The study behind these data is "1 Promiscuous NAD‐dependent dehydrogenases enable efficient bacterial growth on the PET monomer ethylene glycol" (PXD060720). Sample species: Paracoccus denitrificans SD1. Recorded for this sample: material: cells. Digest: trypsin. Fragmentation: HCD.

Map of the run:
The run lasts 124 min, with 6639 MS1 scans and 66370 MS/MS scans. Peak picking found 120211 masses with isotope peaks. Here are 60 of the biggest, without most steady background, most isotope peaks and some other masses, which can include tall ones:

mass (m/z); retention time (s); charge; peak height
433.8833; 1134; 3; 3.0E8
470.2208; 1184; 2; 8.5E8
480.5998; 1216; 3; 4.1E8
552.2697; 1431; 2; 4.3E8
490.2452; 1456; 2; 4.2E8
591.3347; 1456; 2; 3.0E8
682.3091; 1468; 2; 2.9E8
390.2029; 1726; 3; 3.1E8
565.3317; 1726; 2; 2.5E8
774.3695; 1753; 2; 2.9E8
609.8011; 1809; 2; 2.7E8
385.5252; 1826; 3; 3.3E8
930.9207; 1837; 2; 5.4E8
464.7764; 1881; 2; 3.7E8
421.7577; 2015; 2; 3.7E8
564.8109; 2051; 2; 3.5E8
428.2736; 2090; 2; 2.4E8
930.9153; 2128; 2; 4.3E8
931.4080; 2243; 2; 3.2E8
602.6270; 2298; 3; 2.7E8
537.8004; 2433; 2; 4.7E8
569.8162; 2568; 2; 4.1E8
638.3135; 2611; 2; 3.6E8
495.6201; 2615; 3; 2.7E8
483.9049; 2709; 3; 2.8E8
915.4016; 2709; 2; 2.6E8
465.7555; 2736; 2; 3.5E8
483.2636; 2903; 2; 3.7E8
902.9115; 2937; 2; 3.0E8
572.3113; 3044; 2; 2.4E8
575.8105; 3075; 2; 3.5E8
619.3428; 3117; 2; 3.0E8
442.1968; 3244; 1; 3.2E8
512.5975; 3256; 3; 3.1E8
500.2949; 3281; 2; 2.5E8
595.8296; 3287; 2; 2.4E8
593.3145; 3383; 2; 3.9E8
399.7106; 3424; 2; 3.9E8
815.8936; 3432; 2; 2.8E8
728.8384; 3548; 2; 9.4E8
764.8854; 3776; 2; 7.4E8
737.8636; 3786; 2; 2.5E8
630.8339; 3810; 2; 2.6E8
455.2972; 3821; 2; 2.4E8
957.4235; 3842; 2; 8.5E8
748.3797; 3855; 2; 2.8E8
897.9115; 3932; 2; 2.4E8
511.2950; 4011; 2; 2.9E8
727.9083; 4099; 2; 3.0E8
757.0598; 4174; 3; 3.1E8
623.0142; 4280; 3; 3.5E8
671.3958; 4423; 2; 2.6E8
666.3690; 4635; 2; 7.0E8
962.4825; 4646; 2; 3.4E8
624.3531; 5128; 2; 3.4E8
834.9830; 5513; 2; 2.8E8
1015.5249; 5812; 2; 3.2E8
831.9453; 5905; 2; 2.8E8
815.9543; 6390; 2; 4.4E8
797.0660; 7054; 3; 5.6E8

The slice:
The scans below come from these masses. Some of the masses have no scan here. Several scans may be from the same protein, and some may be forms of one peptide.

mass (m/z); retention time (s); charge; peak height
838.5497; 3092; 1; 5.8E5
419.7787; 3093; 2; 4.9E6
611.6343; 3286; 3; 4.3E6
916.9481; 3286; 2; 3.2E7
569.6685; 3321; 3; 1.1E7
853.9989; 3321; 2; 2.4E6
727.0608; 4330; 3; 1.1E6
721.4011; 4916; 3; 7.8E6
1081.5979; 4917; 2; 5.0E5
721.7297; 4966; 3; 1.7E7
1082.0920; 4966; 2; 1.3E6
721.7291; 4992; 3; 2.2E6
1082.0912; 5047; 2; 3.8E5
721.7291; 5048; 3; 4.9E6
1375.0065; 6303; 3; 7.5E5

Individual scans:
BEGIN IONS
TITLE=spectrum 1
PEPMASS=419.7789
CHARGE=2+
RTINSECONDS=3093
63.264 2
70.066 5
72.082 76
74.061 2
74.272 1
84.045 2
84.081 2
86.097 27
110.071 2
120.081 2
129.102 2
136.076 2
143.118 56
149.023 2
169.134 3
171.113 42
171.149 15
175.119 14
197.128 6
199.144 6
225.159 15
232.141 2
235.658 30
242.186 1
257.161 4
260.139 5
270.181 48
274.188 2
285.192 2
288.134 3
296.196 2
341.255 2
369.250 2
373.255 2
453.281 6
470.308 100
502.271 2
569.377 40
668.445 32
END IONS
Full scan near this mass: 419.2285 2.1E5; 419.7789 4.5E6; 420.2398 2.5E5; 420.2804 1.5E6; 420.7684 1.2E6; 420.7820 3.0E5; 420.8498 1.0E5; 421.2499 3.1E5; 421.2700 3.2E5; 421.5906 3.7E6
Ion assignments: 70.066 immonium P, 72.082 immonium V, 86.097 immonium L/I, 143.118 a2+, 169.134 VP-CO internal, 171.113 b2+, 171.149 VV-CO internal, 175.119 y1+, 197.128 VP internal, 199.144 VV internal, 235.658 y4++, 242.186 a3+, 257.161 y2-NH3+, 270.181 b3+, 274.188 y2+, 285.192 y5++, 296.196 VVP internal, 341.255 a4+, 369.250 b4+, 373.255 y3+, 453.281 y4-NH3+, 470.308 y4+, 569.377 y5+, 668.445 y6+
Best candidate: GLVVPVVR
Assignment confidence: secure, 99%
From: Dihydrolipoyllysine-residue succinyltransferase component of 2-oxoglutarate dehydrogenase complex (Pden_0554, A1AZH2)

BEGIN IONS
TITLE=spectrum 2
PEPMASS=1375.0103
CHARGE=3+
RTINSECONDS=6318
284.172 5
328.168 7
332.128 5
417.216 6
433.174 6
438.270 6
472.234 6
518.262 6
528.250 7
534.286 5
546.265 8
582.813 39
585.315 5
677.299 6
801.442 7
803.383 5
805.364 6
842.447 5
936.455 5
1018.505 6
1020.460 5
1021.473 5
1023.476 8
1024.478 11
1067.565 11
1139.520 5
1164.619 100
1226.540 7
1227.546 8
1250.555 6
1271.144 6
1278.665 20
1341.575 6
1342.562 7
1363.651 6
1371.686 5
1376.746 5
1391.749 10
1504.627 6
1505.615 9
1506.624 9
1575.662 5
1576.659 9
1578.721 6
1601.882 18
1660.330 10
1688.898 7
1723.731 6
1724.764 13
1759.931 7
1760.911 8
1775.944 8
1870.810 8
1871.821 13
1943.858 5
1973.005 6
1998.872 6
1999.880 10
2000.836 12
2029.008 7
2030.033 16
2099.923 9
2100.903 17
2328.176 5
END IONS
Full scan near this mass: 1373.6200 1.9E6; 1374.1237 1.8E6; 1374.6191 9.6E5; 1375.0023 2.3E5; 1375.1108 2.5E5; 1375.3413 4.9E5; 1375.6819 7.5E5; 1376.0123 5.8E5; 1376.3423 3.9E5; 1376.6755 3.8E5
Ion assignments: 284.172 y2+, 328.168 b3-H2O+, 332.128 MAE internal, 417.216 b4+, 433.174 TMAE internal, 438.270 PILN internal, 472.234 y4+, 518.262 a5+, 528.250 b5-H2O+, 534.286 y10++, 546.265 b5+, 582.813 y11++, 585.315 y5+, 677.299 b6+, 801.442 y15++, 805.364 b7+, 842.447 y8+, 1067.565 y10+, 1164.619 y11+, 1250.555 b12-H2O+, 1278.665 y12+, 1363.651 b13-H2O+, 1391.749 y13+, 1601.882 y15+, 1688.898 y16+, 1775.944 y17+, 1998.872 b20-NH3+, 1999.880 b20-NH3+ M+1
Best candidate: LTMAEMQGGTFTISNGGVYGSLMSSPILNPPQSGILGMHK isolated at M+1
Assignment confidence: uncertain, 50%
Alternatives: LTMAEMQGGTFTISN(+0.98)GGVYGSLMSSPILNPPQSGILGMHK, uncertain, 40%
Either deamidation, or the instrument picked a heavier isotope.
From: Dihydrolipoyllysine-residue succinyltransferase component of 2-oxoglutarate dehydrogenase complex (Pden_0554, A1AZH2)

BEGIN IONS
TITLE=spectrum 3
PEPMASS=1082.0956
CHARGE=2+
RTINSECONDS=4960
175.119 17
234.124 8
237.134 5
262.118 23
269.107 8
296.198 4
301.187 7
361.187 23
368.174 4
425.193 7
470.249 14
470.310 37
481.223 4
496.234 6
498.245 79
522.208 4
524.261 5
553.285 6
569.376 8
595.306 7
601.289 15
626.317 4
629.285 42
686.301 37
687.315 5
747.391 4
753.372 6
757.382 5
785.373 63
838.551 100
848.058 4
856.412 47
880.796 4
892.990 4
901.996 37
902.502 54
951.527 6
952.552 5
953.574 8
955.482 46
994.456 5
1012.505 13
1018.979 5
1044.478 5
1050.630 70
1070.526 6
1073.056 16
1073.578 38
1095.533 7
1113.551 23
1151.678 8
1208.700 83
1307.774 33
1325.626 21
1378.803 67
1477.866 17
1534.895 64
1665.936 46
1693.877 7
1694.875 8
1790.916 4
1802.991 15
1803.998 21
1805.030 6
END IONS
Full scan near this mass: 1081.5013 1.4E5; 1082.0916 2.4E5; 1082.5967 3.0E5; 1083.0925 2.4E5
Against scan 1, the neutral mass is about 1324.63 Da heavier. Shared peaks include scan 1's y1+, y4+ and y5+. Moved by the same mass: scan 1's b4+ to 1693.877 (b17+ here).
Ion assignments: 175.119 y1+, 234.124 a2+, 237.134 VH internal, 262.118 b2+, 269.107 HM internal, 296.198 VVP internal, 361.187 b3+, 368.174 VHM internal, 470.249 a4+, 470.310 y4+, 481.223 b4-NH3+, 498.245 b4+, 569.376 y5+, 601.289 a5+, 629.285 b5+, 686.301 b6+, 757.382 a7+, 785.373 b7+, 838.551 y8+, 856.412 b8+, 892.990 y18-H2O++, 901.996 y18++, 902.502 y18++ M+1, 951.527 y19++, 953.574 y9+, 955.482 b9+, 1012.505 b10+, 1050.630 y10+, 1073.578 p-NH3++, 1095.533 b11-H2O+, 1113.551 b11+, 1151.678 y11+, 1208.700 y12+, 1307.774 y13+, 1325.626 b13+, 1378.803 y14+, 1477.866 y15+, 1534.895 y16+, 1665.936 y17+, 1693.877 b17+, 1694.875 b17+ M+1, 1790.916 b18+, 1802.991 y18+, 1803.998 y18+ M+1
Best candidate: NFVHMGVAVGTPN(+0.98)GLVVPVVR
Assignment confidence: probable, 90%
From: Dihydrolipoyllysine-residue succinyltransferase component of 2-oxoglutarate dehydrogenase complex (Pden_0554, A1AZH2)

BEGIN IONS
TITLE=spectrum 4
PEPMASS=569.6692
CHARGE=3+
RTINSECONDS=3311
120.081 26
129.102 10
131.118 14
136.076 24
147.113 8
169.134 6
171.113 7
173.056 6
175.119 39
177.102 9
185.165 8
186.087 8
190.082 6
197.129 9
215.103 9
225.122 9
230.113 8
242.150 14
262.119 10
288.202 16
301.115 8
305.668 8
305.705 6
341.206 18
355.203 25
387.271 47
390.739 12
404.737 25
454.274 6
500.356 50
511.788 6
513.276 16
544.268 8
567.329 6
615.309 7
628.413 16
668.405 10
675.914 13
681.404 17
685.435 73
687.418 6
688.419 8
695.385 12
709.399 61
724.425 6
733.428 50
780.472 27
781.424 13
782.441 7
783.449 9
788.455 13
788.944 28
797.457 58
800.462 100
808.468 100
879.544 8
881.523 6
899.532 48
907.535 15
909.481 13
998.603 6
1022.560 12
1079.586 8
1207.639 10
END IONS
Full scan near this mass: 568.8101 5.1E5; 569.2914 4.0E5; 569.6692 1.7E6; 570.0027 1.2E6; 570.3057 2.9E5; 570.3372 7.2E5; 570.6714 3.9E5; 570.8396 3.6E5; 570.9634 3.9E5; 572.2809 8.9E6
Ion assignments: 169.134 PV-CO internal, 173.056 DG internal, 175.119 y1+, 186.087 GQ internal, 197.129 PV internal, 215.103 VD internal, 225.122 b2-NH3+, 242.150 b2+, 288.202 y2+, 301.115 DGQ internal, 305.668 b5++, 355.203 b6++, 387.271 y3+, 404.737 b7++, 454.274 b8++, 500.356 y4+, 511.788 b9++, 513.276 b4+, 628.413 y5+, 668.405 y6-NH3+, 675.914 y12++, 681.404 a6+, 685.435 y6+, 709.399 b6+, 724.425 y13-H2O++, 733.428 y13++, 780.472 a7+, 788.455 y14-H2O++, 788.944 y14-NH3++, 797.457 y14++, 800.462 y7+, 808.468 b7+, 879.544 a8+, 881.523 y8-H2O+, 899.532 y8+, 907.535 b8+, 998.603 y9+, 1022.560 b9+, 1079.586 b10+, 1207.639 b11+
Best candidate: IQDRPVVVDGQIVIR
Assignment confidence: secure, 99%
From: Dihydrolipoyllysine-residue succinyltransferase component of 2-oxoglutarate dehydrogenase complex (Pden_0554, A1AZH2)

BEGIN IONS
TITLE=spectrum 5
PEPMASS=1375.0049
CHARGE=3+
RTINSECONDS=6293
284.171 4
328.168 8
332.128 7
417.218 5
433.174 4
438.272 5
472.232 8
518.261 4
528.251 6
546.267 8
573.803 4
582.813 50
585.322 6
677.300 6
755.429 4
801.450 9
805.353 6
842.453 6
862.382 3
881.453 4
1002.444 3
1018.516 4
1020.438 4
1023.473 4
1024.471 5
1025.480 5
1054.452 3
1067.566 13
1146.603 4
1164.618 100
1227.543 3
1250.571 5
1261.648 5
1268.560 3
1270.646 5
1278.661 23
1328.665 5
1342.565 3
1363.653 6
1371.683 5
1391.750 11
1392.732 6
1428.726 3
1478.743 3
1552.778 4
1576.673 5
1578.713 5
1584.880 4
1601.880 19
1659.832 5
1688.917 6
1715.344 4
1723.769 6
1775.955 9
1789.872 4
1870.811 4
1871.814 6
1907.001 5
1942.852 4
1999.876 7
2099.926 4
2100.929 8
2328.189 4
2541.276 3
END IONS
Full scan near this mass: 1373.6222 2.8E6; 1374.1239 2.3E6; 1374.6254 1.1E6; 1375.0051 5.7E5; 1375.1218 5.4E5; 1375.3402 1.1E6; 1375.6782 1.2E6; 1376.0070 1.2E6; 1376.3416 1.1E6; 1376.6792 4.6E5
Ion assignments: 284.171 y2+, 328.168 b3-H2O+, 332.128 MAE internal, 417.218 b4+, 433.174 TMAE internal, 438.272 PILN internal, 472.232 y4+, 518.261 a5+, 528.251 b5-H2O+, 546.267 b5+, 573.803 y11-H2O++, 582.813 y11++, 585.322 y5+, 677.300 b6+, 755.429 y7+, 801.450 y15++, 805.353 b7+, 842.453 y8+, 862.382 b8+, 1002.444 b10-H2O+, 1020.438 b10+, 1067.566 y10+, 1146.603 y11-H2O+, 1164.618 y11+, 1250.571 b12-H2O+, 1261.648 y12-NH3+, 1268.560 b12+, 1270.646 y25++, 1278.661 y12+, 1363.653 b13-H2O+, 1371.683 y27++, 1391.750 y13+, 1478.743 y29++, 1584.880 y15-NH3+, 1601.880 y15+, 1659.832 y33++, 1688.917 y16+, 1715.344 y34-NH3++, 1775.955 y17+, 1907.001 y18+, 1942.852 b19-NH3+, 1999.876 b20-NH3+
Best candidate: LTMAEMQGGTFTISN(+0.98)GGVYGSLMSSPILNPPQSGILGMHK
Assignment confidence: probable, 90%
From: Dihydrolipoyllysine-residue succinyltransferase component of 2-oxoglutarate dehydrogenase complex (Pden_0554, A1AZH2)

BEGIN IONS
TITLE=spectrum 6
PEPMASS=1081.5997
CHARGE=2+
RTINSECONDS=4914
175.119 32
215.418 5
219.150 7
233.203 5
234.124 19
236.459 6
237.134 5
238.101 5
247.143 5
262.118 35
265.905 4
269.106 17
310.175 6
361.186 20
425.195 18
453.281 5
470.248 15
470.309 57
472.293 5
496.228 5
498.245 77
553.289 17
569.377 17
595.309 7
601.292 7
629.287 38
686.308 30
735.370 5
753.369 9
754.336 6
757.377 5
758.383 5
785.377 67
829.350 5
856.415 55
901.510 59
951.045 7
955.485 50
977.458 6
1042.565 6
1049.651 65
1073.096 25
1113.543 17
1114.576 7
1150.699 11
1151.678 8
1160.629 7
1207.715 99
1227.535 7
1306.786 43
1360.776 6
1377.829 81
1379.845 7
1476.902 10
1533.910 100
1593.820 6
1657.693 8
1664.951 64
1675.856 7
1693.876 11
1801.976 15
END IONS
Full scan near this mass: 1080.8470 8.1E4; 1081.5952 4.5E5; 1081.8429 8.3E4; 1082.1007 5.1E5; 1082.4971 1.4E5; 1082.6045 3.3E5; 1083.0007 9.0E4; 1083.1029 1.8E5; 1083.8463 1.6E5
Relative to scan 3, the neutral mass is about 0.99 Da lighter. The peaks in common include that scan's b6+, b7+, b8+, b9+, b11+, y1+, y4+ and y5+. Moved by the same mass: that scan's y10+ to 1049.651, y11+ to 1150.699, y12+ to 1207.715, y13+ to 1306.786, y14+ to 1377.829.
Ion assignments: 175.119 y1+, 219.150 FV-CO internal, 234.124 a2+, 237.134 VH internal, 247.143 FV internal, 262.118 b2+, 269.106 HM internal, 361.186 b3+, 425.195 VHMG internal, 453.281 y4-NH3+, 470.248 a4+, 470.309 y4+, 498.245 b4+, 569.377 y5+, 601.292 a5+, 629.287 b5+, 686.308 b6+, 757.377 a7+, 785.377 b7+, 856.415 b8+, 901.510 y18++, 951.045 y19++, 955.485 b9+, 1049.651 y10+, 1073.096 p-NH3++, 1113.543 b11+, 1150.699 y11+, 1207.715 y12+, 1306.786 y13+, 1377.829 y14+, 1476.902 y15+, 1533.910 y16+, 1593.820 b16+, 1664.951 y17+, 1675.856 b17-NH3+
Best candidate: NFVHMGVAVGTPNGLVVPVVR
Assignment confidence: secure, 99%
From: Dihydrolipoyllysine-residue succinyltransferase component of 2-oxoglutarate dehydrogenase complex (Pden_0554, A1AZH2)

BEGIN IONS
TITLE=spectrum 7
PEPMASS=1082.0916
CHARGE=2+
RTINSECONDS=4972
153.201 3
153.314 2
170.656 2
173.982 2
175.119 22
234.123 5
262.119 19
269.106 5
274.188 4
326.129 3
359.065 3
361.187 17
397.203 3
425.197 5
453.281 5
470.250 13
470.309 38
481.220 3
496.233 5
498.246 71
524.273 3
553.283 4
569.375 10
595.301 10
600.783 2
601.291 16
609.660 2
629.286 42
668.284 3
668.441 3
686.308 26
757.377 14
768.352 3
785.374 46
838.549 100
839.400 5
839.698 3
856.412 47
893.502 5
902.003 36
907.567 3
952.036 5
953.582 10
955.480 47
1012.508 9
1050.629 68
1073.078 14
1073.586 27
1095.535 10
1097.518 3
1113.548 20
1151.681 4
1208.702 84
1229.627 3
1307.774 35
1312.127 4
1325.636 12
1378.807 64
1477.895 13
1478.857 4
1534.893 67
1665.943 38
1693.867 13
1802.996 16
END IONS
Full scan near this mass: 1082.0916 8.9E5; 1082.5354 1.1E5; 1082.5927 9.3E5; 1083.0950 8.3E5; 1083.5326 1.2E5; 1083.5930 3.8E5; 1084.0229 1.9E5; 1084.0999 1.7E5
The same precursor as scan 3 and at about the same time. The peaks in common include that scan's y11+, y12+, y13+, y14+, y16+, y17+, y18+ and y18++.
Ion assignments: 175.119 y1+, 234.123 a2+, 262.119 b2+, 269.106 HM internal, 274.188 y2+, 326.129 HMG internal, 361.187 b3+, 425.197 VHMG internal, 453.281 y4-NH3+, 470.250 a4+, 470.309 y4+, 481.220 b4-NH3+, 498.246 b4+, 569.375 y5+, 601.291 a5+, 629.286 b5+, 668.441 y6+, 686.308 b6+, 757.377 a7+, 768.352 b7-NH3+, 785.374 b7+, 838.549 y8+, 856.412 b8+, 902.003 y18++, 953.582 y9+, 955.480 b9+, 1012.508 b10+, 1050.629 y10+, 1073.078 p-H2O++, 1073.586 p-NH3++, 1095.535 b11-H2O+, 1113.548 b11+, 1151.681 y11+, 1208.702 y12+, 1307.774 y13+, 1325.636 b13+, 1378.807 y14+, 1534.893 y16+, 1665.943 y17+, 1693.867 b17+, 1802.996 y18+
Best candidate: NFVHMGVAVGTPN(+0.98)GLVVPVVR
Assignment confidence: secure, 99%
From: Dihydrolipoyllysine-residue succinyltransferase component of 2-oxoglutarate dehydrogenase complex (Pden_0554, A1AZH2)

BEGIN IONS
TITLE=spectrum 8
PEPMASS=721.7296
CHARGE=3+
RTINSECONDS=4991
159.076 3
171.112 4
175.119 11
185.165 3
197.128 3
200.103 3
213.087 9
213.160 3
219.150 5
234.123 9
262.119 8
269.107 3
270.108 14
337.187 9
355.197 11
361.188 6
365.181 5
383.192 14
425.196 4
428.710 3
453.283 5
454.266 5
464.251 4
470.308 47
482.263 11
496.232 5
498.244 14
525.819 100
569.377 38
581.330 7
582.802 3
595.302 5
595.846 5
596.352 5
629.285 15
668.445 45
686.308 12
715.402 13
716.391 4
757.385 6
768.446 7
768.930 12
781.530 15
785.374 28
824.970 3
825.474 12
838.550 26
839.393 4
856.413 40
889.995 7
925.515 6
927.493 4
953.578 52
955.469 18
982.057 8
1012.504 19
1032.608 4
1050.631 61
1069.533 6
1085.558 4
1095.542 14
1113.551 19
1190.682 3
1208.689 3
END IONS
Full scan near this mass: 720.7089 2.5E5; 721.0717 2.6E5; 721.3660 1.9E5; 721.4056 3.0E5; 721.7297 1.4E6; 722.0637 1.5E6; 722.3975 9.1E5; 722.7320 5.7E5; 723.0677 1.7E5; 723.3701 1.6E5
Same neutral mass as scan 7, in a different charge state and at about the same time. The peaks in common include that scan's y1+, y4+, y5+, y6+, y8+, y9+, y10+ and y12+.
Ion assignments: 159.076 GT internal, 171.112 VA internal, 175.119 y1+, 185.165 LV-CO internal, 197.128 VP internal, 213.087 PN(+0.98) internal, 213.160 LV internal, 234.123 a2+, 262.119 b2+, 269.107 HM internal, 270.108 PN(+0.98)G internal, 355.197 VGTP internal, 361.188 b3+, 383.192 PN(+0.98)GL internal, 425.196 VHMG internal, 428.710 b8++, 453.283 y4-NH3+, 470.308 y4+, 482.263 PN(+0.98)GLV internal, 498.244 b4+, 525.819 y10++, 569.377 y5+, 581.330 PN(+0.98)GLVV internal, 595.846 y12-H2O++, 596.352 y12-H2O++ M+1, 629.285 b5+, 668.445 y6+, 686.308 b6+, 757.385 a7+, 781.530 y7+, 785.374 b7+, 838.550 y8+, 839.393 b8-NH3+, 856.413 b8+, 953.578 y9+, 1012.504 b10+, 1050.631 y10+, 1085.558 a11+, 1095.542 b11-H2O+, 1113.551 b11+, 1190.682 y12-H2O+, 1208.689 y12+
Best candidate: NFVHMGVAVGTPN(+0.98)GLVVPVVR
Assignment confidence: secure, 99%
From: Dihydrolipoyllysine-residue succinyltransferase component of 2-oxoglutarate dehydrogenase complex (Pden_0554, A1AZH2)

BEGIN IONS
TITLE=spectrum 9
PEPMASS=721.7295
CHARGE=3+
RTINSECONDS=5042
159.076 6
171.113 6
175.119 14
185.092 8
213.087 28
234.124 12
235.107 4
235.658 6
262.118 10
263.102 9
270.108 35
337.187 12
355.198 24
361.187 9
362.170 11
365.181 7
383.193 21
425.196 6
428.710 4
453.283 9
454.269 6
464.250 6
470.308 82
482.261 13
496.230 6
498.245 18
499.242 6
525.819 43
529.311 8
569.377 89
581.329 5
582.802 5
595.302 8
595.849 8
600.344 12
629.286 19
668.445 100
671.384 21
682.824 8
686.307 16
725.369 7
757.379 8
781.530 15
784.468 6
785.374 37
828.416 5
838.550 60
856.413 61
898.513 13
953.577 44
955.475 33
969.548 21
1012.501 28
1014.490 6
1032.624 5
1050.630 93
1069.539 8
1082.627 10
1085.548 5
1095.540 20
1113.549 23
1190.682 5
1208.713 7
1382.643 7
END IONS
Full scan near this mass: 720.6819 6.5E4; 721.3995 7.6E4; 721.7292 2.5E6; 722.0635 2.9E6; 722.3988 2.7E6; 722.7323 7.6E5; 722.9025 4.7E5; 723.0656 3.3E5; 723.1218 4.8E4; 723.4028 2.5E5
Same precursor as scan 8. Recurring here: that scan's y4+, y5+, y6+, y7+, y8+, y9+, y10+ and y10++.
Ion assignments: 159.076 GT internal, 171.113 VA internal, 175.119 y1+, 185.092 PN(+0.98)-CO internal, 213.087 PN(+0.98) internal, 234.124 a2+, 235.658 y4++, 262.118 b2+, 270.108 PN(+0.98)G internal, 355.198 VGTP internal, 361.187 b3+, 383.193 PN(+0.98)GL internal, 425.196 VHMG internal, 428.710 b8++, 453.283 y4-NH3+, 470.308 y4+, 482.261 PN(+0.98)GLV internal, 498.245 b4+, 525.819 y10++, 569.377 y5+, 581.329 PN(+0.98)GLVV internal, 595.849 y12-H2O++, 629.286 b5+, 668.445 y6+, 682.824 b14-H2O++, 686.307 b6+, 757.379 a7+, 781.530 y7+, 785.374 b7+, 828.416 a8+, 838.550 y8+, 856.413 b8+, 953.577 y9+, 955.475 b9+, 1012.501 b10+, 1050.630 y10+, 1085.548 a11+, 1095.540 b11-H2O+, 1113.549 b11+, 1190.682 y12-H2O+, 1382.643 b14+
Best candidate: NFVHMGVAVGTPN(+0.98)GLVVPVVR
Assignment confidence: secure, 99%
From: Dihydrolipoyllysine-residue succinyltransferase component of 2-oxoglutarate dehydrogenase complex (Pden_0554, A1AZH2)

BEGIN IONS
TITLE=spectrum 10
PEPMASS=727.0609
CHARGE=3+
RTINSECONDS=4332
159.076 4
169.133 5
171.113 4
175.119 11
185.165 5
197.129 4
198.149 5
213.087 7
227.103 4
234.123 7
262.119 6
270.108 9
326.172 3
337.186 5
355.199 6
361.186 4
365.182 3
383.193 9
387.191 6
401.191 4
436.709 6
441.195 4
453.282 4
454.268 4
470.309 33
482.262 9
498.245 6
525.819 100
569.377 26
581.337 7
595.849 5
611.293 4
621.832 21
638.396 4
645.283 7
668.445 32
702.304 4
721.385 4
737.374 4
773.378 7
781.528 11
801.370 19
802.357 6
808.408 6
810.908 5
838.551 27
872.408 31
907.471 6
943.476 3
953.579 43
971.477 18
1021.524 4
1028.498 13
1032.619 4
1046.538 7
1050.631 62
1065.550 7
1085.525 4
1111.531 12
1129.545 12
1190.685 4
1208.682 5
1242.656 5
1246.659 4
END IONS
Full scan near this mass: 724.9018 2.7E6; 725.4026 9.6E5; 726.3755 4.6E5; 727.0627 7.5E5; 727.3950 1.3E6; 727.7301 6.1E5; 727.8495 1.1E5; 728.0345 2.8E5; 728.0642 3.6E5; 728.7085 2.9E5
Relative to scan 3, the neutral mass is about 15.98 Da heavier. The peaks in common include that scan's b3+, b4+, y1+, y4+, y5+, y8+, y9+ and y10+. Moved by the same mass: scan 3's b5+ to 645.283, b7+ to 801.370, b8+ to 872.408, b9+ to 971.477, b10+ to 1028.498.
Ion assignments: 159.076 GT internal, 169.133 VP-CO internal, 171.113 VA internal, 175.119 y1+, 197.129 VP internal, 213.087 PN(+0.98) internal, 234.123 a2+, 262.119 b2+, 270.108 PN(+0.98)G internal, 355.199 VGTP internal, 361.186 b3+, 383.193 PN(+0.98)GL internal, 401.191 b7++, 436.709 b8++, 453.282 y4-NH3+, 470.309 y4+, 482.262 PN(+0.98)GLV internal, 498.245 b4+, 525.819 y10++, 569.377 y5+, 595.849 y12-H2O++, 645.283 b5+, 668.445 y6+, 702.304 b6+, 721.385 p-NH3+++, 737.374 b7-CH4SO+, 773.378 a7+, 781.528 y7+, 801.370 b7+, 808.408 b8-CH4SO+, 838.551 y8+, 872.408 b8+, 943.476 a9+, 953.579 y9+, 971.477 b9+, 1028.498 b10+, 1050.631 y10+, 1065.550 b11-CH4SO+, 1111.531 b11-H2O+, 1129.545 b11+, 1190.685 y12-H2O+
Best candidate: NFVHM(+15.99)GVAVGTPN(+0.98)GLVVPVVR
Assignment confidence: secure, 99%
From: Dihydrolipoyllysine-residue succinyltransferase component of 2-oxoglutarate dehydrogenase complex (Pden_0554, A1AZH2)

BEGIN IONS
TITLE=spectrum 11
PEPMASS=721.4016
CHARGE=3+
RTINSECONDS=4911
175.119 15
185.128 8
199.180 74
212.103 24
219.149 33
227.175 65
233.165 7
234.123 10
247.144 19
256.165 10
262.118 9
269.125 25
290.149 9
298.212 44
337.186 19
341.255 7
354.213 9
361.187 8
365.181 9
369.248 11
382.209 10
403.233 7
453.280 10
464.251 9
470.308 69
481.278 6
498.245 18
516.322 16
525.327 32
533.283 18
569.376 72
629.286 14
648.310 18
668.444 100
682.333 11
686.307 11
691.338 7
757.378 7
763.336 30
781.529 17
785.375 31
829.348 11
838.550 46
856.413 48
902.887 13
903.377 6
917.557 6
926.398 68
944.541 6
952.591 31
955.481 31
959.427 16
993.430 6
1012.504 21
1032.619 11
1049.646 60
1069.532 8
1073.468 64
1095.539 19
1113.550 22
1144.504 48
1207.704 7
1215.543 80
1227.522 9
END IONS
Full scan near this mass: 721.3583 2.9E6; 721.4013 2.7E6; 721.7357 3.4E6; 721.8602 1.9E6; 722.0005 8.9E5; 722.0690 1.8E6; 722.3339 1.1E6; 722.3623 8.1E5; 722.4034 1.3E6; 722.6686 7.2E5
The same neutral mass as scan 6, in a different charge state and at about the same time. The peaks in common include that scan's b8+, b9+, b11+, y1+, y4+, y5+, y10+ and y12+.
Ion assignments: 175.119 y1+, 212.103 PN internal, 219.149 FV-CO internal, 234.123 a2+, 247.144 FV internal, 262.118 b2+, 269.125 PNG internal, 361.187 b3+, 382.209 PNGL internal, 453.280 y4-NH3+, 470.308 y4+, 481.278 PNGLV internal, 498.245 b4+, 525.327 y10++, 569.376 y5+, 629.286 b5+, 668.444 y6+, 682.333 b14-H2O++, 686.307 b6+, 691.338 b14++, 757.378 a7+, 781.529 y7+, 785.375 b7+, 838.550 y8+, 856.413 b8+, 952.591 y9+, 955.481 b9+, 1012.504 b10+, 1032.619 y10-NH3+, 1049.646 y10+, 1095.539 b11-H2O+, 1113.550 b11+, 1207.704 y12+
Best candidate: NFVHMGVAVGTPNGLVVPVVR
Assignment confidence: secure, 99%
From: Dihydrolipoyllysine-residue succinyltransferase component of 2-oxoglutarate dehydrogenase complex (Pden_0554, A1AZH2)
Probably co-isolated: LLAAFYDDWTAR (2+, m/z 721.36): 227.175 b2+, 298.212 b3+, 369.248 b4+, 533.283 y4+, 648.310 y5+, 763.336 y6+, 926.398 y7+, 1073.468 y8+, 1144.504 y9+, 1215.543 y10+

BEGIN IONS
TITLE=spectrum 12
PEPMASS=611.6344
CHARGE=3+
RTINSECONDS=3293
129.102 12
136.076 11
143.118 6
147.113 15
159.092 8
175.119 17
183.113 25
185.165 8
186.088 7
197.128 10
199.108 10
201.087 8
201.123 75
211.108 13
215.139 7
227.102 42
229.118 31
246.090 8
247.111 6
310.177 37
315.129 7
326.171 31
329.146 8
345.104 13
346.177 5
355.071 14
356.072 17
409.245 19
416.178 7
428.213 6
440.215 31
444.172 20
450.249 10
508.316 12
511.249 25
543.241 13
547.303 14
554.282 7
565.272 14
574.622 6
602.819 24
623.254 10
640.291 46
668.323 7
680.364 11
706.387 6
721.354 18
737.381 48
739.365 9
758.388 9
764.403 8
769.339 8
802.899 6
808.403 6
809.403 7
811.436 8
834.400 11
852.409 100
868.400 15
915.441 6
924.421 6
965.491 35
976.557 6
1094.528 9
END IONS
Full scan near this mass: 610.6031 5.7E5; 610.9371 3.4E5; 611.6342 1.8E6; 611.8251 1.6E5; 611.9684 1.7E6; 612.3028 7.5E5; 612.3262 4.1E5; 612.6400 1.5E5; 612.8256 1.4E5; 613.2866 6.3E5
Ion assignments: 129.102 y1-H2O+, 136.076 immonium Y, 147.113 y1+, 186.088 NA internal, 197.128 VP internal, 199.108 PE-CO internal, 201.087 AE internal, 201.123 a2+, 211.108 b2-H2O+, 227.102 PE internal, 229.118 b2+, 310.177 y2+, 315.129 NAE internal, 326.171 b3+, 329.146 GGDV internal, 345.104 DGGD internal, 409.245 y3+, 428.213 NAEI internal, 440.215 PEVN internal, 508.316 y4+, 511.249 PEVNA internal, 554.282 b5+, 640.291 PEVNAE internal, 668.323 b6+, 680.364 y6+, 721.354 b7-H2O+, 737.381 y7+, 739.365 b7+, 802.899 y15++, 834.400 y8-H2O+, 852.409 y8+, 868.400 b8+, 965.491 y9+, 1094.528 y10+
Best candidate: EVPEVNAEIDGGDVVYK
Assignment confidence: secure, 99%
From: Dihydrolipoyllysine-residue succinyltransferase component of 2-oxoglutarate dehydrogenase complex (Pden_0554, A1AZH2)

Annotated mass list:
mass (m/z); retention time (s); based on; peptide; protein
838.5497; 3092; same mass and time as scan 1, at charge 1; GLVVPVVR; Dihydrolipoyllysine-residue succinyltransferase component of 2-oxoglutarate dehydrogenase complex (A1AZH2)
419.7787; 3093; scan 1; GLVVPVVR; Dihydrolipoyllysine-residue succinyltransferase component of 2-oxoglutarate dehydrogenase complex (A1AZH2)
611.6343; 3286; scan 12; EVPEVNAEIDGGDVVYK; Dihydrolipoyllysine-residue succinyltransferase component of 2-oxoglutarate dehydrogenase complex (A1AZH2)
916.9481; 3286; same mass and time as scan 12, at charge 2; EVPEVNAEIDGGDVVYK; Dihydrolipoyllysine-residue succinyltransferase component of 2-oxoglutarate dehydrogenase complex (A1AZH2)
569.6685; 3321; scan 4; IQDRPVVVDGQIVIR; Dihydrolipoyllysine-residue succinyltransferase component of 2-oxoglutarate dehydrogenase complex (A1AZH2)
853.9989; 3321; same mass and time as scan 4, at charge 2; IQDRPVVVDGQIVIR; Dihydrolipoyllysine-residue succinyltransferase component of 2-oxoglutarate dehydrogenase complex (A1AZH2)
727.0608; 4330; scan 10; NFVHM(+15.99)GVAVGTPN(+0.98)GLVVPVVR; Dihydrolipoyllysine-residue succinyltransferase component of 2-oxoglutarate dehydrogenase complex (A1AZH2)
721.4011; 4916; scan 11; NFVHMGVAVGTPNGLVVPVVR; Dihydrolipoyllysine-residue succinyltransferase component of 2-oxoglutarate dehydrogenase complex (A1AZH2)
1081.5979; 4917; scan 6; NFVHMGVAVGTPNGLVVPVVR; Dihydrolipoyllysine-residue succinyltransferase component of 2-oxoglutarate dehydrogenase complex (A1AZH2)
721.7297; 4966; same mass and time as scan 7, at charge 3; NFVHMGVAVGTPN(+0.98)GLVVPVVR; Dihydrolipoyllysine-residue succinyltransferase component of 2-oxoglutarate dehydrogenase complex (A1AZH2)
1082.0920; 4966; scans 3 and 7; NFVHMGVAVGTPN(+0.98)GLVVPVVR; Dihydrolipoyllysine-residue succinyltransferase component of 2-oxoglutarate dehydrogenase complex (A1AZH2)
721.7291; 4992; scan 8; NFVHMGVAVGTPN(+0.98)GLVVPVVR; Dihydrolipoyllysine-residue succinyltransferase component of 2-oxoglutarate dehydrogenase complex (A1AZH2)
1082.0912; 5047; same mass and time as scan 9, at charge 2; NFVHMGVAVGTPN(+0.98)GLVVPVVR; Dihydrolipoyllysine-residue succinyltransferase component of 2-oxoglutarate dehydrogenase complex (A1AZH2)
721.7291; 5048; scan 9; NFVHMGVAVGTPN(+0.98)GLVVPVVR; Dihydrolipoyllysine-residue succinyltransferase component of 2-oxoglutarate dehydrogenase complex (A1AZH2)
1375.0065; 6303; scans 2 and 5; LTMAEMQGGTFTISN(+0.98)GGVYGSLMSSPILNPPQSGILGMHK; Dihydrolipoyllysine-residue succinyltransferase component of 2-oxoglutarate dehydrogenase complex (A1AZH2)

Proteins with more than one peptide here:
- Scans 1, 2, 3, 4, 5, 6, 7, 8, 9, 10, 11 and 12: 5 peptides of Dihydrolipoyllysine-residue succinyltransferase component of 2-oxoglutarate dehydrogenase complex (Pden_0554, A1AZH2). These scans cover residues 353-390 and 416-470 of its 510 residues.